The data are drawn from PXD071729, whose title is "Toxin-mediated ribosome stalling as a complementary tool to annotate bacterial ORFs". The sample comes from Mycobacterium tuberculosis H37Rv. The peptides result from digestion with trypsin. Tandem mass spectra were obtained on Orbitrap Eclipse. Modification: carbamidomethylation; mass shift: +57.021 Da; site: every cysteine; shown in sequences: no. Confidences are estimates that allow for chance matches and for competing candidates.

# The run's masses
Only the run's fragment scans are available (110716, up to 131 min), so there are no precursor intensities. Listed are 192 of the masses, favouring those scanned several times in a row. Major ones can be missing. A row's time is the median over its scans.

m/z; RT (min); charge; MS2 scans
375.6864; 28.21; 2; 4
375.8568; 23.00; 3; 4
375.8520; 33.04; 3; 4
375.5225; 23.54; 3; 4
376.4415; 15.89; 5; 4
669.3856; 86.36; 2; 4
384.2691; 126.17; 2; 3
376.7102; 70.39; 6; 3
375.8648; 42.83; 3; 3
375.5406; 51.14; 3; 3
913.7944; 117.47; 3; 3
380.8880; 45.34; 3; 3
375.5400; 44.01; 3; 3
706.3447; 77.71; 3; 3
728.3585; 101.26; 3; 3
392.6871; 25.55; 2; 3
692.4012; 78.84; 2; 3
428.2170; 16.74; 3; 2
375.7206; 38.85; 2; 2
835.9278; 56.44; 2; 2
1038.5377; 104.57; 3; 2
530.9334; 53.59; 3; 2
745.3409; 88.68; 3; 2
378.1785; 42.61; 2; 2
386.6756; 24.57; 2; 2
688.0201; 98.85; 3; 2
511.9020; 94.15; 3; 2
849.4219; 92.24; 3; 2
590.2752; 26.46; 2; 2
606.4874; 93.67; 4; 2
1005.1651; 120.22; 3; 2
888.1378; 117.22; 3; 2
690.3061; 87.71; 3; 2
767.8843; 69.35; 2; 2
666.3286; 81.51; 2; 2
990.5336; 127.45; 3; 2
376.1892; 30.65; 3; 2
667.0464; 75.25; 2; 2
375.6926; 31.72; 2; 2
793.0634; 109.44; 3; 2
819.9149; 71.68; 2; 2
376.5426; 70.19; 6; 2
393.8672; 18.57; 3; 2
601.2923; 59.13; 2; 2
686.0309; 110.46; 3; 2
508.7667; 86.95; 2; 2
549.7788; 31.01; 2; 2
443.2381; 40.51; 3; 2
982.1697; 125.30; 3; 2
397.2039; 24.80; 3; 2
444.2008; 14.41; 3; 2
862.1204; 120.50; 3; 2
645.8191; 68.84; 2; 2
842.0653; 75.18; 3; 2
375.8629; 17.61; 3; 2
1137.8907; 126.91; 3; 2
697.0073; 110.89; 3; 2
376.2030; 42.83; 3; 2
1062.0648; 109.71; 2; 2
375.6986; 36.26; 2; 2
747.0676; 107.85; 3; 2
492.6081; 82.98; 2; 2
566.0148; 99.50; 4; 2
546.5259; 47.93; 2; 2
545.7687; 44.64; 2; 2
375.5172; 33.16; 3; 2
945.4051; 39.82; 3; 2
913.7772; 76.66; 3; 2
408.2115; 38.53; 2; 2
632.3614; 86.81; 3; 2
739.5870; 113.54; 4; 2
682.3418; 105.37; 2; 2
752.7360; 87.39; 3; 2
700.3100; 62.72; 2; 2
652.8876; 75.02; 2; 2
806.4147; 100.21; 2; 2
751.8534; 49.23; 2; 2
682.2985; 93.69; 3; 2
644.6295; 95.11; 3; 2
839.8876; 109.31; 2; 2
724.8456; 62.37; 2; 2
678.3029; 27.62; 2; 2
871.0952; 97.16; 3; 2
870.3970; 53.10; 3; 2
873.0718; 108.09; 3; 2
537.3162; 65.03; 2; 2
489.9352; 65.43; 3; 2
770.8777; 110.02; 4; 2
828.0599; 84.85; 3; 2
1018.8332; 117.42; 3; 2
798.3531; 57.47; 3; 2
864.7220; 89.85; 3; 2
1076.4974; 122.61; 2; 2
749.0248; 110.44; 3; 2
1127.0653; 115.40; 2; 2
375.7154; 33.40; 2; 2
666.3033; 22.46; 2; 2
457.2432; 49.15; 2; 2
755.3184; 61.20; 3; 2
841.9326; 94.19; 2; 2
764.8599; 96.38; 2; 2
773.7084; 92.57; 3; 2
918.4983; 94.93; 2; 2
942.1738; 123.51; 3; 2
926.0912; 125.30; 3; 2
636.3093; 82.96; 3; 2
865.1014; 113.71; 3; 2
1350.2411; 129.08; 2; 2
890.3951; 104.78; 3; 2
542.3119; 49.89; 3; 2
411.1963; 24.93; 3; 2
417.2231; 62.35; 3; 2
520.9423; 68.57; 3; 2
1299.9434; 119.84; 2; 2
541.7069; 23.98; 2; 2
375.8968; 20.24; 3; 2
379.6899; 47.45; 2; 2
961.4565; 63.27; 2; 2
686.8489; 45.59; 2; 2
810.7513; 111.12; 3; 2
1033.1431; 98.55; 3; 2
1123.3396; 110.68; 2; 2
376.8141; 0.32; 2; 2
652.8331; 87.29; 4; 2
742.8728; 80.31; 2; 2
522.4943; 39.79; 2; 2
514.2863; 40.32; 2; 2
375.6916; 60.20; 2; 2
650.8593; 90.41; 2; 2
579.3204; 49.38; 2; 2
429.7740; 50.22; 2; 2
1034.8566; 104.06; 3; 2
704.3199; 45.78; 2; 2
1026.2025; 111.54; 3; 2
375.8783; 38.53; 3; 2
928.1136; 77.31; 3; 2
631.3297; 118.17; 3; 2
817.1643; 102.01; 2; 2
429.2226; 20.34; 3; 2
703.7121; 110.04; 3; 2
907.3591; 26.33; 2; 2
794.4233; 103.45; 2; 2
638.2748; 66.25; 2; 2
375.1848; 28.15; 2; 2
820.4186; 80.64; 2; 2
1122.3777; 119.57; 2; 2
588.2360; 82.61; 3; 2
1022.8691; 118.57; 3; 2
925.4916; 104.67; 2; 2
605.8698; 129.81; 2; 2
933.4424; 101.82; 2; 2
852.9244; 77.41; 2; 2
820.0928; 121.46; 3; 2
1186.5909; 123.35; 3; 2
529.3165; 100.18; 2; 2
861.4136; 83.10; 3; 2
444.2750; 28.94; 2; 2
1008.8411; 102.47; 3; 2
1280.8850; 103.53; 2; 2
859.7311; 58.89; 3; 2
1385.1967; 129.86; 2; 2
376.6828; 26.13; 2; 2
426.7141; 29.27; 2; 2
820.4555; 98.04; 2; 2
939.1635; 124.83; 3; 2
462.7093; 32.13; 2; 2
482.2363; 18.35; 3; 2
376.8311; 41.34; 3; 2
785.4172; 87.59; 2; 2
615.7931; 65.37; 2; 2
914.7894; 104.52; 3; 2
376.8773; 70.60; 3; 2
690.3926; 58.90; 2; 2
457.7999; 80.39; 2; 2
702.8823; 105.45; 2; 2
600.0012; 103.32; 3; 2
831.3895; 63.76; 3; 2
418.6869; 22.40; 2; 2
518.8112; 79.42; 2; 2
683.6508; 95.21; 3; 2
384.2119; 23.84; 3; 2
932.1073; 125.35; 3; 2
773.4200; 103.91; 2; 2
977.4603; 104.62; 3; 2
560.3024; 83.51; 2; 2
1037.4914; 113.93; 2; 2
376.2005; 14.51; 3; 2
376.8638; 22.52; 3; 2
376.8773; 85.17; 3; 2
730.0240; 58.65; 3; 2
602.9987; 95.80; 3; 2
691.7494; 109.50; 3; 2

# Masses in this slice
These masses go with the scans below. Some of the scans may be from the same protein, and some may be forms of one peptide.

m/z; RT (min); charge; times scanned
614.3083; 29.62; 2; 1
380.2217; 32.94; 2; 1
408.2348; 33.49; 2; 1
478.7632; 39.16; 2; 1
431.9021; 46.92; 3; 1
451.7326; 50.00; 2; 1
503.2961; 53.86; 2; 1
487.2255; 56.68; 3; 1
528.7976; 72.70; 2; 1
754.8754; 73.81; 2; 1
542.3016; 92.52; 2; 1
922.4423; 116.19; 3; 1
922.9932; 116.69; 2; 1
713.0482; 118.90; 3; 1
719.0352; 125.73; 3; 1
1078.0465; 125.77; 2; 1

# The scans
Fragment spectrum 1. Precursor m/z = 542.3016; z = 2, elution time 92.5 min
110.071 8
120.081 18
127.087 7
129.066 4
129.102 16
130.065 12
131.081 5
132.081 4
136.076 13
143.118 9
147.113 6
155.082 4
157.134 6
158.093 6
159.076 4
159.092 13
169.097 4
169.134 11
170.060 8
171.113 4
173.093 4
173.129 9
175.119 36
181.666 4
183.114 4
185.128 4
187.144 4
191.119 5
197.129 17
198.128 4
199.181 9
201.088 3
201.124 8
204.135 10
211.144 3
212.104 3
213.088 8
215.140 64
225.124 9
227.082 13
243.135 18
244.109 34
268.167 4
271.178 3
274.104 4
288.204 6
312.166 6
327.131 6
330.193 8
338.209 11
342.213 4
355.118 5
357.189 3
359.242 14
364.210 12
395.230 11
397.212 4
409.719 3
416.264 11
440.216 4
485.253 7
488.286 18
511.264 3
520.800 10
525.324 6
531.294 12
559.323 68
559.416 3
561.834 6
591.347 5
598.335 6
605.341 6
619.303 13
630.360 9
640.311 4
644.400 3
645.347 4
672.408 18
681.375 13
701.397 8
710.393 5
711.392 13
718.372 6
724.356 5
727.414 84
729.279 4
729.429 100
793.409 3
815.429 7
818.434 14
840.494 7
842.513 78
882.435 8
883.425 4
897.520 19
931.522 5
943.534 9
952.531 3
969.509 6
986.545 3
Peptide: WGLPVDQLR
Probability: 0.99
Protein: Biotin-dependent acetyl-/propionyl-coenzyme A carboxylase epsilon subunit (accE5, P96886)
Fragment matches:
158.09  y1-NH3
159.09  Imm-W
175.12  y1
244.11  b2
268.17  internal GLP
271.18  y2-NH3
288.20  y2
357.19  b3
364.21  y6^2+
416.26  y3
440.22  internal PVDQ
531.29  y4
630.36  y5
710.39  y6-NH3
727.41  y6
840.49  y7
897.52  y8
Probably mixed in: EILGIAEAIR (2+), giving b2 243.14, y3 359.24, y4 488.29, y5 559.32, y6 672.41, y7 729.43, y8 842.51

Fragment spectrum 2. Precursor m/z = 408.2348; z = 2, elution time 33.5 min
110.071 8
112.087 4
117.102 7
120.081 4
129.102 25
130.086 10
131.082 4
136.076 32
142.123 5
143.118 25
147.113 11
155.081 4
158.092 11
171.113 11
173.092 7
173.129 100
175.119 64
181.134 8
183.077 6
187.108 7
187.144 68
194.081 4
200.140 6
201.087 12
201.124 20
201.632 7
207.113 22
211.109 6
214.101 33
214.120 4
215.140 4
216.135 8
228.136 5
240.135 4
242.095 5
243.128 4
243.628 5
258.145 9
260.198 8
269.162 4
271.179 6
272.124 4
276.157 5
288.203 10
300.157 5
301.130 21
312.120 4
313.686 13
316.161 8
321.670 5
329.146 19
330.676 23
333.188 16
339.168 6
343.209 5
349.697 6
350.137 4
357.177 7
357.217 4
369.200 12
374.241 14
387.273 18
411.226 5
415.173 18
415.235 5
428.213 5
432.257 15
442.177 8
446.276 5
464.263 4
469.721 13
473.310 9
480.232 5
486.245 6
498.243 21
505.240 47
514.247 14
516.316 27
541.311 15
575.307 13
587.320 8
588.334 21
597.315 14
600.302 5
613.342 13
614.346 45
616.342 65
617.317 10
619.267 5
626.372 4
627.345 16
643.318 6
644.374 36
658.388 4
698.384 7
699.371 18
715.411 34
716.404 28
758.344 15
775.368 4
Peptide: VQDVNLK
Probability: 0.90
Protein: Probable short-chain type dehydrogenase/reductase (Rv2857c, I6Y1W3)
Fragment matches:
129.10  y1-H2O
130.09  y1-NH3
147.11  y1
200.14  a2
211.11  b2-NH3
228.14  b2
260.20  y2
349.70  y6-H2O^2+
357.22  y3-NH3
374.24  y3
473.31  y4
588.33  y5
698.38  y6-H2O
699.37  y6-NH3
716.40  y6

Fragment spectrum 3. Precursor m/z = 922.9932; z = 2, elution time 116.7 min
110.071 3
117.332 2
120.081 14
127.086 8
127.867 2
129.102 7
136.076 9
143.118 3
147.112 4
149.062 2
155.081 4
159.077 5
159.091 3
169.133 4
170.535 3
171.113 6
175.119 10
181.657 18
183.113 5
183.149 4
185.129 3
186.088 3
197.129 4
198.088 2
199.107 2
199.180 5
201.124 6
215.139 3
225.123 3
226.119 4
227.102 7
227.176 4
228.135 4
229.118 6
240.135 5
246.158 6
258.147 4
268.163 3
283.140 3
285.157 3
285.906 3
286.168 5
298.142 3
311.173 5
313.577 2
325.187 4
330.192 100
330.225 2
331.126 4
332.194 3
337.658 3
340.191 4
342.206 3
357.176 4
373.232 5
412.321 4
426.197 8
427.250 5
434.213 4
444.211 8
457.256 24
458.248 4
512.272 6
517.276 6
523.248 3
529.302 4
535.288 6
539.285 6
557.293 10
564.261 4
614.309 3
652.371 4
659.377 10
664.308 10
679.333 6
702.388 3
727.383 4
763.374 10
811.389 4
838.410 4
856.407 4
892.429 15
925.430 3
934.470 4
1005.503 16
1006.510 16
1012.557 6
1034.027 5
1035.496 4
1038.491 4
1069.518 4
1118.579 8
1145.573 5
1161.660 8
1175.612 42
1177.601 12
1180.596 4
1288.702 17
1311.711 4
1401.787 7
Peptide: IGSADLLGLLEVTEVCR
Probability: 0.99
Protein: Bifunctional glutamine synthetase adenylyltransferase/adenylyl-removing enzyme (glnE, P9WN27)
Fragment matches:
143.12  a2
171.11  b2
175.12  y1
240.14  b3-H2O
258.15  b3
311.17  b4-H2O
331.13  internal GSAD
426.20  b5-H2O
434.21  y3
444.21  b5
529.30  a6
539.29  b6-H2O
557.29  b6
652.37  b7-H2O
664.31  y5
763.37  y6
892.43  y7
1005.50  y8
1006.51  y8 isotope
1118.58  y9
1175.61  y10
1288.70  y11
1401.79  y12

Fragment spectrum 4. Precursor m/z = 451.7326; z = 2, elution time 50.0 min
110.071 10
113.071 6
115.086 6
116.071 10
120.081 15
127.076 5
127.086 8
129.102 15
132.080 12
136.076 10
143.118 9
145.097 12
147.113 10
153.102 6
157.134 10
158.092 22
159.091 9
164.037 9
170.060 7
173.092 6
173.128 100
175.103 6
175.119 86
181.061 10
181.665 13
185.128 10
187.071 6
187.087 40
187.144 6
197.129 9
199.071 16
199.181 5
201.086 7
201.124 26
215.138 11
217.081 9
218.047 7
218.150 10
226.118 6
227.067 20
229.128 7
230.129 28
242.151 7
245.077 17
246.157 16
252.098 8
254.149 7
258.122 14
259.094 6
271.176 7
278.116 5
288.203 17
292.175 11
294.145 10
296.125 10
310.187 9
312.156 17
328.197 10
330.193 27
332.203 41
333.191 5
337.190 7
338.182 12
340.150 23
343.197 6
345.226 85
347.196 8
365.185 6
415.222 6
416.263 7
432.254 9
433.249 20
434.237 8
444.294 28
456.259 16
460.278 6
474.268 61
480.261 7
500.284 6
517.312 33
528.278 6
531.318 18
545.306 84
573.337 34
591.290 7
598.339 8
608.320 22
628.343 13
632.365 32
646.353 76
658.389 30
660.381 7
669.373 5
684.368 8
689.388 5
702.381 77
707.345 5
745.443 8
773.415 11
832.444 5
Peptide: EDLAEGLR
Probability: 0.99
Protein: ESX-5 secretion system protein EccA5 (eccA5, P9WPI1)
Fragment matches:
158.09  y1-NH3
175.12  y1
217.08  a2
227.07  b2-H2O
245.08  b2
271.18  y2-NH3
288.20  y2
328.20  y3-NH3
340.15  b3-H2O
345.23  y3
456.26  y4-H2O
474.27  y4
528.28  y5-NH3
545.31  y5
658.39  y6
773.42  y7

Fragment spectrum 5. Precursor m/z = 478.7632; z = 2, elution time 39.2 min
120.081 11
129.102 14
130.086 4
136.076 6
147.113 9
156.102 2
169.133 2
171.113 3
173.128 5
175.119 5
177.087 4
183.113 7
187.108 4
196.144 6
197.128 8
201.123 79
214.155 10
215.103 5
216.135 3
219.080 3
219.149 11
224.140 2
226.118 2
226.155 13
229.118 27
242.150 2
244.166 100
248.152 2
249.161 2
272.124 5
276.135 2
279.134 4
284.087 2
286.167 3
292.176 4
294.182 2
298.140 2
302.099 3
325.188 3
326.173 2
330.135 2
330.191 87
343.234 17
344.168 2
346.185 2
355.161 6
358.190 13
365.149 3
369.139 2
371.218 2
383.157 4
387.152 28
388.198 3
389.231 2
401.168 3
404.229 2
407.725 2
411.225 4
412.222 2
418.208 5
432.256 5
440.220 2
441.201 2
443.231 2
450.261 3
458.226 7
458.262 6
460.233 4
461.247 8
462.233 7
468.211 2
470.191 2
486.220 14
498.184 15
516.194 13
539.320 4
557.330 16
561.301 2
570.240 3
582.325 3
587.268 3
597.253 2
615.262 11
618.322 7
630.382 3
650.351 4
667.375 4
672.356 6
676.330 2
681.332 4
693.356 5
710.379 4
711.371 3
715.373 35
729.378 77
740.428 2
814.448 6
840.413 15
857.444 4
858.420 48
Peptide: QLPGEGVTR
Probability: 0.90
Protein: Carboxyltransferase domain-containing protein (Rv0263c, P95220)
Fragment matches:
175.12  y1
214.16  a2
224.14  b2-H2O
242.15  b2
358.19  y7^2+
432.26  y4
561.30  y5
618.32  y6
715.37  y7

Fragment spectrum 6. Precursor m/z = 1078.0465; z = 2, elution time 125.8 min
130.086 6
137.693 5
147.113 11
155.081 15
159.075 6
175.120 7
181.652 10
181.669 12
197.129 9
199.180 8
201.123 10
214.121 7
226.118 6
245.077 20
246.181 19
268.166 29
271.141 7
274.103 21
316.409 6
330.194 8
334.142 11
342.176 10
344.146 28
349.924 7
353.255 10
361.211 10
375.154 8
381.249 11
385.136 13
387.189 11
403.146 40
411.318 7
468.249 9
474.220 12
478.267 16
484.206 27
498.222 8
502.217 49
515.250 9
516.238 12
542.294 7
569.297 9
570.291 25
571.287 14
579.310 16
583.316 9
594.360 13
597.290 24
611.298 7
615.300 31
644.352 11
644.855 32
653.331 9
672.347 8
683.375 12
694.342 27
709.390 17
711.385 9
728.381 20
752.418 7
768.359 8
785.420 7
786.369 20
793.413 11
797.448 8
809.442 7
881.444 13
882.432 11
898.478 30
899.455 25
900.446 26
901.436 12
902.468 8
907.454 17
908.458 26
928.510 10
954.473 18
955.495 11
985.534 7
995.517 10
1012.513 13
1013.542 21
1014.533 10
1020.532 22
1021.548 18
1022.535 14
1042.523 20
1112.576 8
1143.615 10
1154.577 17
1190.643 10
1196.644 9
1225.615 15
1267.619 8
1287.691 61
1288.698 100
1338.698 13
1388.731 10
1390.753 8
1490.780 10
Peptide: AAGAAMATTALASLGVFEEAFR
Probability: 0.90
Protein: ESX-5 secretion system protein EccA5 (eccA5, P9WPI1)
Fragment matches:
175.12  y1
271.14  b4
342.18  b5
907.45  y17^2+
954.47  y8
1042.52  y21^2+
1154.58  y10
1225.62  y11
1338.70  y12

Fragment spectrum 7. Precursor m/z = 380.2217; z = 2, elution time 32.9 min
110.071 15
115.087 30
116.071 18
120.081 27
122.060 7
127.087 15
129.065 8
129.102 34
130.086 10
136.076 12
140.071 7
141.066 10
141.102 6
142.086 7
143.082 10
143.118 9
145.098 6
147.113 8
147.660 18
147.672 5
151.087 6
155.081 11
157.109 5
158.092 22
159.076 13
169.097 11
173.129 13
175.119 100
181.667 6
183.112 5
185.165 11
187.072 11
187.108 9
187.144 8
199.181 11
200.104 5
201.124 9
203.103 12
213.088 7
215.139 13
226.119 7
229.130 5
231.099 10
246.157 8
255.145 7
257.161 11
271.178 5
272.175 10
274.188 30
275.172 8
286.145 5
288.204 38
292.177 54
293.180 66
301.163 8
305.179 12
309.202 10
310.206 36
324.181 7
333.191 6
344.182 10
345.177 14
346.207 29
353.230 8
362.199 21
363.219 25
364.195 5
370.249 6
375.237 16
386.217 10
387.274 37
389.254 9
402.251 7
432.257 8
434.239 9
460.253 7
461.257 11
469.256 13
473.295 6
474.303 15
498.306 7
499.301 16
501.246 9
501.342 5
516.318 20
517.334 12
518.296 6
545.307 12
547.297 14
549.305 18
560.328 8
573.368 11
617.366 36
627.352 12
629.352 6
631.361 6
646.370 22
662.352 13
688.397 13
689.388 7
Peptide: AATELVR
Probability: 0.90
Fragment matches:
115.09  a2
143.08  b2
157.11  y1-H2O
158.09  y1-NH3
175.12  y1
226.12  b3-H2O
257.16  y2-NH3
274.19  y2
344.18  internal TEL
370.25  y3-NH3
387.27  y3
498.31  y4-H2O
516.32  y4
617.37  y5
688.40  y6

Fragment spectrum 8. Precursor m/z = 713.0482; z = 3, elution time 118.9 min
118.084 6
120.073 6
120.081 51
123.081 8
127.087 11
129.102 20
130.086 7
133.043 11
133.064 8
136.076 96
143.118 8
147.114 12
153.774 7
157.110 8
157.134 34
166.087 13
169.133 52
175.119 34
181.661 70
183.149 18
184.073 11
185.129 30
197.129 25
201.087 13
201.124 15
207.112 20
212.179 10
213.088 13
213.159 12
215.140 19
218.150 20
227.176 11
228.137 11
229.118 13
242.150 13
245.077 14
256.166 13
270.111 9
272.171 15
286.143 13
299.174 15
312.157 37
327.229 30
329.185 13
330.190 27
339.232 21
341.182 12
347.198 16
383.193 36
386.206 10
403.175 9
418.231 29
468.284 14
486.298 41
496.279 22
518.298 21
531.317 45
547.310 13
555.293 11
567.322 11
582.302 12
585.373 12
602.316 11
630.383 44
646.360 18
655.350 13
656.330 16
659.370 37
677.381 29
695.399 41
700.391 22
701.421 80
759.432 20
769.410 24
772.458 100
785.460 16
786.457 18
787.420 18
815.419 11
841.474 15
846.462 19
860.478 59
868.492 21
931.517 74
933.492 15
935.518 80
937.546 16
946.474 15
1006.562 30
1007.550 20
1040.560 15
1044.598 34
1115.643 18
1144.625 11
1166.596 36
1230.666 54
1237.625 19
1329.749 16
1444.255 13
Peptide: LAITSVDSLACAYAAVLAEAK
Probability: 0.99
Protein: ESX-5 secretion system protein EccA5 (eccA5, P9WPI1)
Fragment matches:
129.10  y1-H2O
130.09  y1-NH3
133.04  Imm-C(cam)
136.08  Imm-Y
147.11  y1
157.13  a2
185.13  b2
201.12  y2-NH3
218.15  y2
242.15  internal AAV
329.19  y3-H2O
347.20  y3
418.23  y4
468.28  b5-H2O
486.30  b5
531.32  y5
630.38  y6
700.39  b7
701.42  y7
759.43  a8
769.41  b8-H2O
772.46  y8
787.42  b8
935.52  y9
1006.56  y10
1166.60  y11
1237.63  y12

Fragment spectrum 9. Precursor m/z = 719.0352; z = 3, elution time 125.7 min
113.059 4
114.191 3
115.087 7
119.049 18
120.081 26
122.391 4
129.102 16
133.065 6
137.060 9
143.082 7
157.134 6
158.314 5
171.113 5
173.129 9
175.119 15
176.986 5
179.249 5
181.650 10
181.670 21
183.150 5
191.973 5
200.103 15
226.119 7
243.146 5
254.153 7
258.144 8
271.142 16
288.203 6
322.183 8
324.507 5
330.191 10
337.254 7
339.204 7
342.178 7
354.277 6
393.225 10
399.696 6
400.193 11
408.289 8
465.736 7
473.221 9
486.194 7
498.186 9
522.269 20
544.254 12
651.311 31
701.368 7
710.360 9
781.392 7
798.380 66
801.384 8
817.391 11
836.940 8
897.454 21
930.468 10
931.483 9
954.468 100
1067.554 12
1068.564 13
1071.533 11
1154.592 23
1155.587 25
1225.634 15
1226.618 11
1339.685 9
The same neutral mass as scan 6, in a different charge state and at about the same time. Recurring here: that scan's b4, b5, y1, y8, y10 and y11.
Peptide: AAGAAMATTALASLGVFEEAFR
Probability: 0.99
Protein: ESX-5 secretion system protein EccA5 (eccA5, P9WPI1)
Fragment matches:
115.09  a2
120.08  Imm-F
143.08  b2
171.11  internal LG
175.12  y1
200.10  b3
243.15  a4
258.14  internal SLG
271.14  b4
322.18  y2
342.18  b5
393.23  y3
399.70  y6^2+
473.22  b6
522.27  y4
544.25  b7
651.31  y5
798.38  y6
817.39  b10
897.45  y7
930.47  b11
954.47  y8
1067.55  y9
1068.56  y9 isotope
1154.59  y10
1155.59  y10 isotope
1225.63  y11

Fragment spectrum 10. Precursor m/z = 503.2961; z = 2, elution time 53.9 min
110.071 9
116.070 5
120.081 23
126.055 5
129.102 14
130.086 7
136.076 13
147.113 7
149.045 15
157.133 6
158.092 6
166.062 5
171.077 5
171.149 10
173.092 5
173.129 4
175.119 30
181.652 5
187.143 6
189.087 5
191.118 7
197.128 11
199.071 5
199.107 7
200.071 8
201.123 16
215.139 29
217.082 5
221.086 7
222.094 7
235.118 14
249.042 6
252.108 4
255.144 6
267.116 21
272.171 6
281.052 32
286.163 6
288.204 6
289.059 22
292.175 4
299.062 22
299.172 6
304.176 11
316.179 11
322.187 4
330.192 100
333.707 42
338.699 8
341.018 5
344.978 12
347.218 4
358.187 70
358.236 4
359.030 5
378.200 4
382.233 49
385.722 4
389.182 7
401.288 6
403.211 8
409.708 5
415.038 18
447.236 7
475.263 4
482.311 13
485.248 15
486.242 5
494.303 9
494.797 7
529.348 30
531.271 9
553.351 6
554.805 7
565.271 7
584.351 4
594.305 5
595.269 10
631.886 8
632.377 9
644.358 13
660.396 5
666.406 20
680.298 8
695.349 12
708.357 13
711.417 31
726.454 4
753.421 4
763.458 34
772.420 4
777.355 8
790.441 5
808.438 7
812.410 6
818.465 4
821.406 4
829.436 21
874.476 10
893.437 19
Peptide: ELPHQLLR
Probability: 0.99
Protein: Probable epoxide hydrolase EphC (Epoxide hydratase) (ephC, O06576)
Fragment matches:
110.07  Imm-H
158.09  y1-NH3
175.12  y1
215.14  a2
288.20  y2
333.71  y5^2+
382.23  y6^2+
401.29  y3
529.35  y4
666.41  y5
763.46  y6

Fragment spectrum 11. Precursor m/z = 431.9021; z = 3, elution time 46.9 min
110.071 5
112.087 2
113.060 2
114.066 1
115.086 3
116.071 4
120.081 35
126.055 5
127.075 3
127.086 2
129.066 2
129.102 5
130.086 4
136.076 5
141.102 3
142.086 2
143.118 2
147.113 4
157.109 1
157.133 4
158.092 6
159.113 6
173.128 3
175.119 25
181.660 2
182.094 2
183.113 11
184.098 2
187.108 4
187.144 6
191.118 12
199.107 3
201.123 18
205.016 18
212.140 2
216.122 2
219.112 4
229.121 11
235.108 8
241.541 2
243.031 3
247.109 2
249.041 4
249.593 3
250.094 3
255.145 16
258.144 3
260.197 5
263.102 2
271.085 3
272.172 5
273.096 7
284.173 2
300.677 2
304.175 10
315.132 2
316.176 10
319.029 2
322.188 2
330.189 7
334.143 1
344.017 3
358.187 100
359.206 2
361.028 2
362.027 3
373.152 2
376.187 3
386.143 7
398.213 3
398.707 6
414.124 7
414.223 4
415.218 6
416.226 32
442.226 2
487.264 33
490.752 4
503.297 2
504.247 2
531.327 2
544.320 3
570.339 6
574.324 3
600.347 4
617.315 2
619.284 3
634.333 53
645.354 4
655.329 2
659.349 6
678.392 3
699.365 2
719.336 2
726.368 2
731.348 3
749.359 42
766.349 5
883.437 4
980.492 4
Peptide: VTLPSHDQLQR
Probability: 0.99
Protein: Bifunctional glutamine synthetase adenylyltransferase/adenylyl-removing enzyme (glnE, P9WN27)
Fragment matches:
110.07  Imm-H
112.09  Imm-R-NH3
157.11  y1-H2O
158.09  y1-NH3
173.13  a2
175.12  y1
183.11  b2-H2O
201.12  b2
398.71  y6^2+
442.23  y7^2+
487.26  b9-H2O^2+
490.75  y8^2+
544.32  y4
659.35  y5
883.44  y7
980.49  y8

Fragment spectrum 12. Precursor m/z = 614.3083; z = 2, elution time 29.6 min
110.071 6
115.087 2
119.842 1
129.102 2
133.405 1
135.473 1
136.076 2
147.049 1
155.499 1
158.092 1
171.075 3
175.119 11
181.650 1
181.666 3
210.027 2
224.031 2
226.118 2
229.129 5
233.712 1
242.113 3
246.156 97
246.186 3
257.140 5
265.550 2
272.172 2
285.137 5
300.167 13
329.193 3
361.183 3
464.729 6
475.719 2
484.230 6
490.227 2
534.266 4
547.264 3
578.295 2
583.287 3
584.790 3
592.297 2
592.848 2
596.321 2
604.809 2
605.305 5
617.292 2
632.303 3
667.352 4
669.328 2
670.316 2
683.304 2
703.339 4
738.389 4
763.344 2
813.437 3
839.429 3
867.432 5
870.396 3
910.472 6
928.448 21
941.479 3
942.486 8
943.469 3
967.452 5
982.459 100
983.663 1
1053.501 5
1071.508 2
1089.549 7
Peptide: (ac)-TRPQAAAEDAR
Probability: 0.99
Protein: ESX-5 secretion system protein EccA5 (eccA5, P9WPI1)
Fragment matches:
158.09  y1-NH3
175.12  y1
226.12  internal PQ
229.13  y2-NH3
246.16  y2
272.17  a2
300.17  b2
361.18  y3
464.73  y9^2+
490.23  y4
534.27  y10-NH3^2+
596.32  b5
605.31  p-H2O^2+
632.30  y6
667.35  b6
703.34  y7
738.39  b7
867.43  b8
928.45  y9
982.46  b9
1053.50  b10

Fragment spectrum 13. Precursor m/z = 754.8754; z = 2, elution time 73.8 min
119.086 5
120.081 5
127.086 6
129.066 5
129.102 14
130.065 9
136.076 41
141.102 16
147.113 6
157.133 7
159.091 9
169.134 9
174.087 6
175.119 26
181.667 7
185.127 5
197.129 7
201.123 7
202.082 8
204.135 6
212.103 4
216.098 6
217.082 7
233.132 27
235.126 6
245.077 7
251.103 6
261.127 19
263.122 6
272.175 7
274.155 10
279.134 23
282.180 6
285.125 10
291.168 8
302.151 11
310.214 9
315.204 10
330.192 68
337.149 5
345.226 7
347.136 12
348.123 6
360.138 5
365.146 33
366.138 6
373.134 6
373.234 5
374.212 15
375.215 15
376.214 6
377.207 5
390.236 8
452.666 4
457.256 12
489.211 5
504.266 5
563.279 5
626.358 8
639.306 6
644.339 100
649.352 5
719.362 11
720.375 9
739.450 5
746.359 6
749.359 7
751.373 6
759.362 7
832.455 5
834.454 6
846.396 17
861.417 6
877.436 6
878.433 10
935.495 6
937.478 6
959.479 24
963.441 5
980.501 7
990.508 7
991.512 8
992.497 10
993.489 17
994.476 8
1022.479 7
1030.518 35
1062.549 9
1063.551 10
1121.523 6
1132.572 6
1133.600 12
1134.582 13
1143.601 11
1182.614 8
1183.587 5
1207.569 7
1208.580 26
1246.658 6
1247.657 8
Peptide: SYDVM(ox)SAIGPSPLR
Probability: 0.70
Runners-up: anything else 0.30
Protein: Carboxyltransferase domain-containing protein (Rv0263c, P95220), if the peptide is right
Fragment matches:
136.08  Imm-Y
175.12  y1
251.10  b2
348.12  b3-H2O
626.36  y6
739.45  y7
746.36  p-NH3^2+
1143.60  y11
Probably mixed in: M(ox)LLAAIQTEEVSGK (2+), giving y1 147.11, y2 204.14, b2 261.13, y3 291.17, b3 374.21, y4 390.24, y9 990.51

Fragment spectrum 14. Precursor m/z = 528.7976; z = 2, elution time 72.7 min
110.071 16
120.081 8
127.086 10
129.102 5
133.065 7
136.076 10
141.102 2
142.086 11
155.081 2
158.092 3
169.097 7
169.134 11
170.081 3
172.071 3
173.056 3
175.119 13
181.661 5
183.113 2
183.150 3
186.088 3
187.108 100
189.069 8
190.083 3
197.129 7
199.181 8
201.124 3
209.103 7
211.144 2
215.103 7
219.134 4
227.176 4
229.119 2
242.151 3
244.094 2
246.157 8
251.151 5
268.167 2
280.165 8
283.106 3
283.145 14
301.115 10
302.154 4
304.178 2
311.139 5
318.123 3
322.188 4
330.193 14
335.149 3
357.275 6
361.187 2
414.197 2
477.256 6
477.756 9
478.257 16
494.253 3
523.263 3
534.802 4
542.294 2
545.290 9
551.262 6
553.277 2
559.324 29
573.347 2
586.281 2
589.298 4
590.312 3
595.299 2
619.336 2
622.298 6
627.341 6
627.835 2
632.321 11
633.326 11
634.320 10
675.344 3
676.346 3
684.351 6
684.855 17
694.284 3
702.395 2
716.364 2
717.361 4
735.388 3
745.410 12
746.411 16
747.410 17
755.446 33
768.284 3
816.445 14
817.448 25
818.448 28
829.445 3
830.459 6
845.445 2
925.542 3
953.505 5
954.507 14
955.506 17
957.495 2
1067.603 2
Peptide: MGLPVPVTSR
Probability: 0.90
Protein: ESX-5 secretion system protein EccA5 (eccA5, P9WPI1)
Fragment matches:
158.09  y1-NH3
175.12  y1
189.07  b2
280.17  y5^2+
302.15  b3
542.29  y5-NH3
559.32  y5
755.45  y7
925.54  y9
Probably mixed in: DVDGQLHALSPICR (3+), giving b2 215.10, y2 335.15, y4 545.29, y5 632.32, y6 745.41, y7 816.45, y8 953.51

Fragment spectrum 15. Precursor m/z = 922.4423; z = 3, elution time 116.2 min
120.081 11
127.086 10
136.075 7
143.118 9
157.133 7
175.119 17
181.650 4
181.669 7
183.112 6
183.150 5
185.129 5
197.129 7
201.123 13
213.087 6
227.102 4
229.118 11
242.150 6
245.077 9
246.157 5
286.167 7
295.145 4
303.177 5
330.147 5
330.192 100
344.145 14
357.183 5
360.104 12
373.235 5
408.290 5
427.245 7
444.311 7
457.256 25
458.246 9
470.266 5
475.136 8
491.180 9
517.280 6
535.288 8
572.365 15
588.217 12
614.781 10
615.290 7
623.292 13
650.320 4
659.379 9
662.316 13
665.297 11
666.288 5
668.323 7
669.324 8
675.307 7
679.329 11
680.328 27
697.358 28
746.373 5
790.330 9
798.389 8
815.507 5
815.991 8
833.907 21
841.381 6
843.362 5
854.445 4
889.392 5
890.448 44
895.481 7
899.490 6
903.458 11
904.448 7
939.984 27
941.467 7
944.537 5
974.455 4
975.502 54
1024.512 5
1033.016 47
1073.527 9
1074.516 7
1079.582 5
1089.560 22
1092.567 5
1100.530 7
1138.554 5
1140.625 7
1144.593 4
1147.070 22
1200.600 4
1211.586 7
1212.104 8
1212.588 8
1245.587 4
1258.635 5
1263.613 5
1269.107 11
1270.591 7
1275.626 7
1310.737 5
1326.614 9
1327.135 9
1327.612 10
Peptide: LDDEDLDAVLASDLTEFSEDQLRR
Probability: 0.99
Protein: ESX-5 secretion system protein EccA5 (eccA5, P9WPI1)
Fragment matches:
120.08  Imm-F
175.12  y1
201.12  a2
229.12  b2
344.15  b3
360.10  internal DDE
572.37  y4
588.22  b5
697.36  y11^2+
798.39  y13^2+
833.91  y14^2+
890.45  y15^2+
903.46  y7
939.98  y16^2+
975.50  y17^2+
1033.02  y18^2+
1089.56  y19^2+
1138.55  y20-NH3^2+
1147.07  y20^2+
1211.59  y21^2+
1269.11  y22^2+
1326.61  y23^2+

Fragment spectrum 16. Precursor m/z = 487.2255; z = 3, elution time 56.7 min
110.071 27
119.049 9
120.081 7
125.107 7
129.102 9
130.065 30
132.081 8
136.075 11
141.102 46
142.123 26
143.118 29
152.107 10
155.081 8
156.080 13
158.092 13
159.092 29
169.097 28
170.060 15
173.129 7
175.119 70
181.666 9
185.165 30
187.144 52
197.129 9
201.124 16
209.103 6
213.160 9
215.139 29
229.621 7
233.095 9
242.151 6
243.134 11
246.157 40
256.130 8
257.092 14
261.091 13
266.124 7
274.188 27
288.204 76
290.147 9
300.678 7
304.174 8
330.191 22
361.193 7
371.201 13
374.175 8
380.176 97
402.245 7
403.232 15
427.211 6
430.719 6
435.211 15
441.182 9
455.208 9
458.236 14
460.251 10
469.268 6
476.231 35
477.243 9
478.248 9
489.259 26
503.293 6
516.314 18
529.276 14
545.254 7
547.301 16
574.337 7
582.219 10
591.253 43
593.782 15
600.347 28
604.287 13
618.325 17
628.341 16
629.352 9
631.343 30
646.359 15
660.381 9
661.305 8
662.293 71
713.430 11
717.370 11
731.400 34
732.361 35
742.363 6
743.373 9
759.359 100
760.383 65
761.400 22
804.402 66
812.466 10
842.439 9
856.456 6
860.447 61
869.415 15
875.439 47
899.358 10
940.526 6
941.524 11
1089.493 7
Peptide: WSPGYHAEEDLR
Probability: 0.99
Protein: Probable epoxide hydrolase EphC (Epoxide hydratase) (ephC, O06576)
Fragment matches:
110.07  Imm-H
136.08  Imm-Y
158.09  y1-NH3
159.09  Imm-W
175.12  y1
288.20  y2
403.23  y3
435.21  y7^2+
545.25  y9^2+
591.25  b5
593.78  y10^2+
732.36  y6
869.42  y7
1089.49  y9
Probably mixed in: AVPIHQAIVAPDAR (3+), giving y2 246.16, y4 458.24, y5 529.28, y6 628.34, y8 812.47, y9 940.53

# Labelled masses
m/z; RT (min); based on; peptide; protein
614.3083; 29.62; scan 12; (ac)-TRPQAAAEDAR; eccA5
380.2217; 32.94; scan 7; AATELVR; -
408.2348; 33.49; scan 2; VQDVNLK; Probable short-chain type dehydrogenase/reductase (I6Y1W3)
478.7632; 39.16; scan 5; QLPGEGVTR; Carboxyltransferase domain-containing protein (P95220)
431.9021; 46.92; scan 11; VTLPSHDQLQR; glnE
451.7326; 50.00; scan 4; EDLAEGLR; eccA5
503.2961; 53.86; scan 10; ELPHQLLR; ephC
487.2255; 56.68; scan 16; WSPGYHAEEDLR; ephC
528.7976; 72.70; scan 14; MGLPVPVTSR; eccA5
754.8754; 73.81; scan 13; SYDVM(ox)SAIGPSPLR (uncertain); Carboxyltransferase domain-containing protein (P95220), if the peptide is right
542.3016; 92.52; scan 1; WGLPVDQLR; accE5
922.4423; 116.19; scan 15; LDDEDLDAVLASDLTEFSEDQLRR; eccA5
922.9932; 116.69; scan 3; IGSADLLGLLEVTEVCR; glnE
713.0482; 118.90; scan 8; LAITSVDSLACAYAAVLAEAK; eccA5
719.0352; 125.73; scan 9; AAGAAMATTALASLGVFEEAFR; eccA5
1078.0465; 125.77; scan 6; AAGAAMATTALASLGVFEEAFR; eccA5

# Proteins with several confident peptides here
- Scans 3 and 11: 2 peptides of Bifunctional glutamine synthetase adenylyltransferase/adenylyl-removing enzyme (glnE, P9WN27). These scans cover residues 119-129 and 664-680 of its 994 residues.
- Scans 4, 6, 8, 9, 12, 14 and 15: 6 peptides of ESX-5 secretion system protein EccA5 (eccA5, P9WPI1). These scans cover residues 2-12, 106-126, 183-204, 342-351, 564-587 and 594-601 of its 610 residues.
- Scans 10 and 16: 2 peptides of Probable epoxide hydrolase EphC (Epoxide hydratase) (ephC, O06576). These scans cover residues 164-171 and 199-210 of its 316 residues.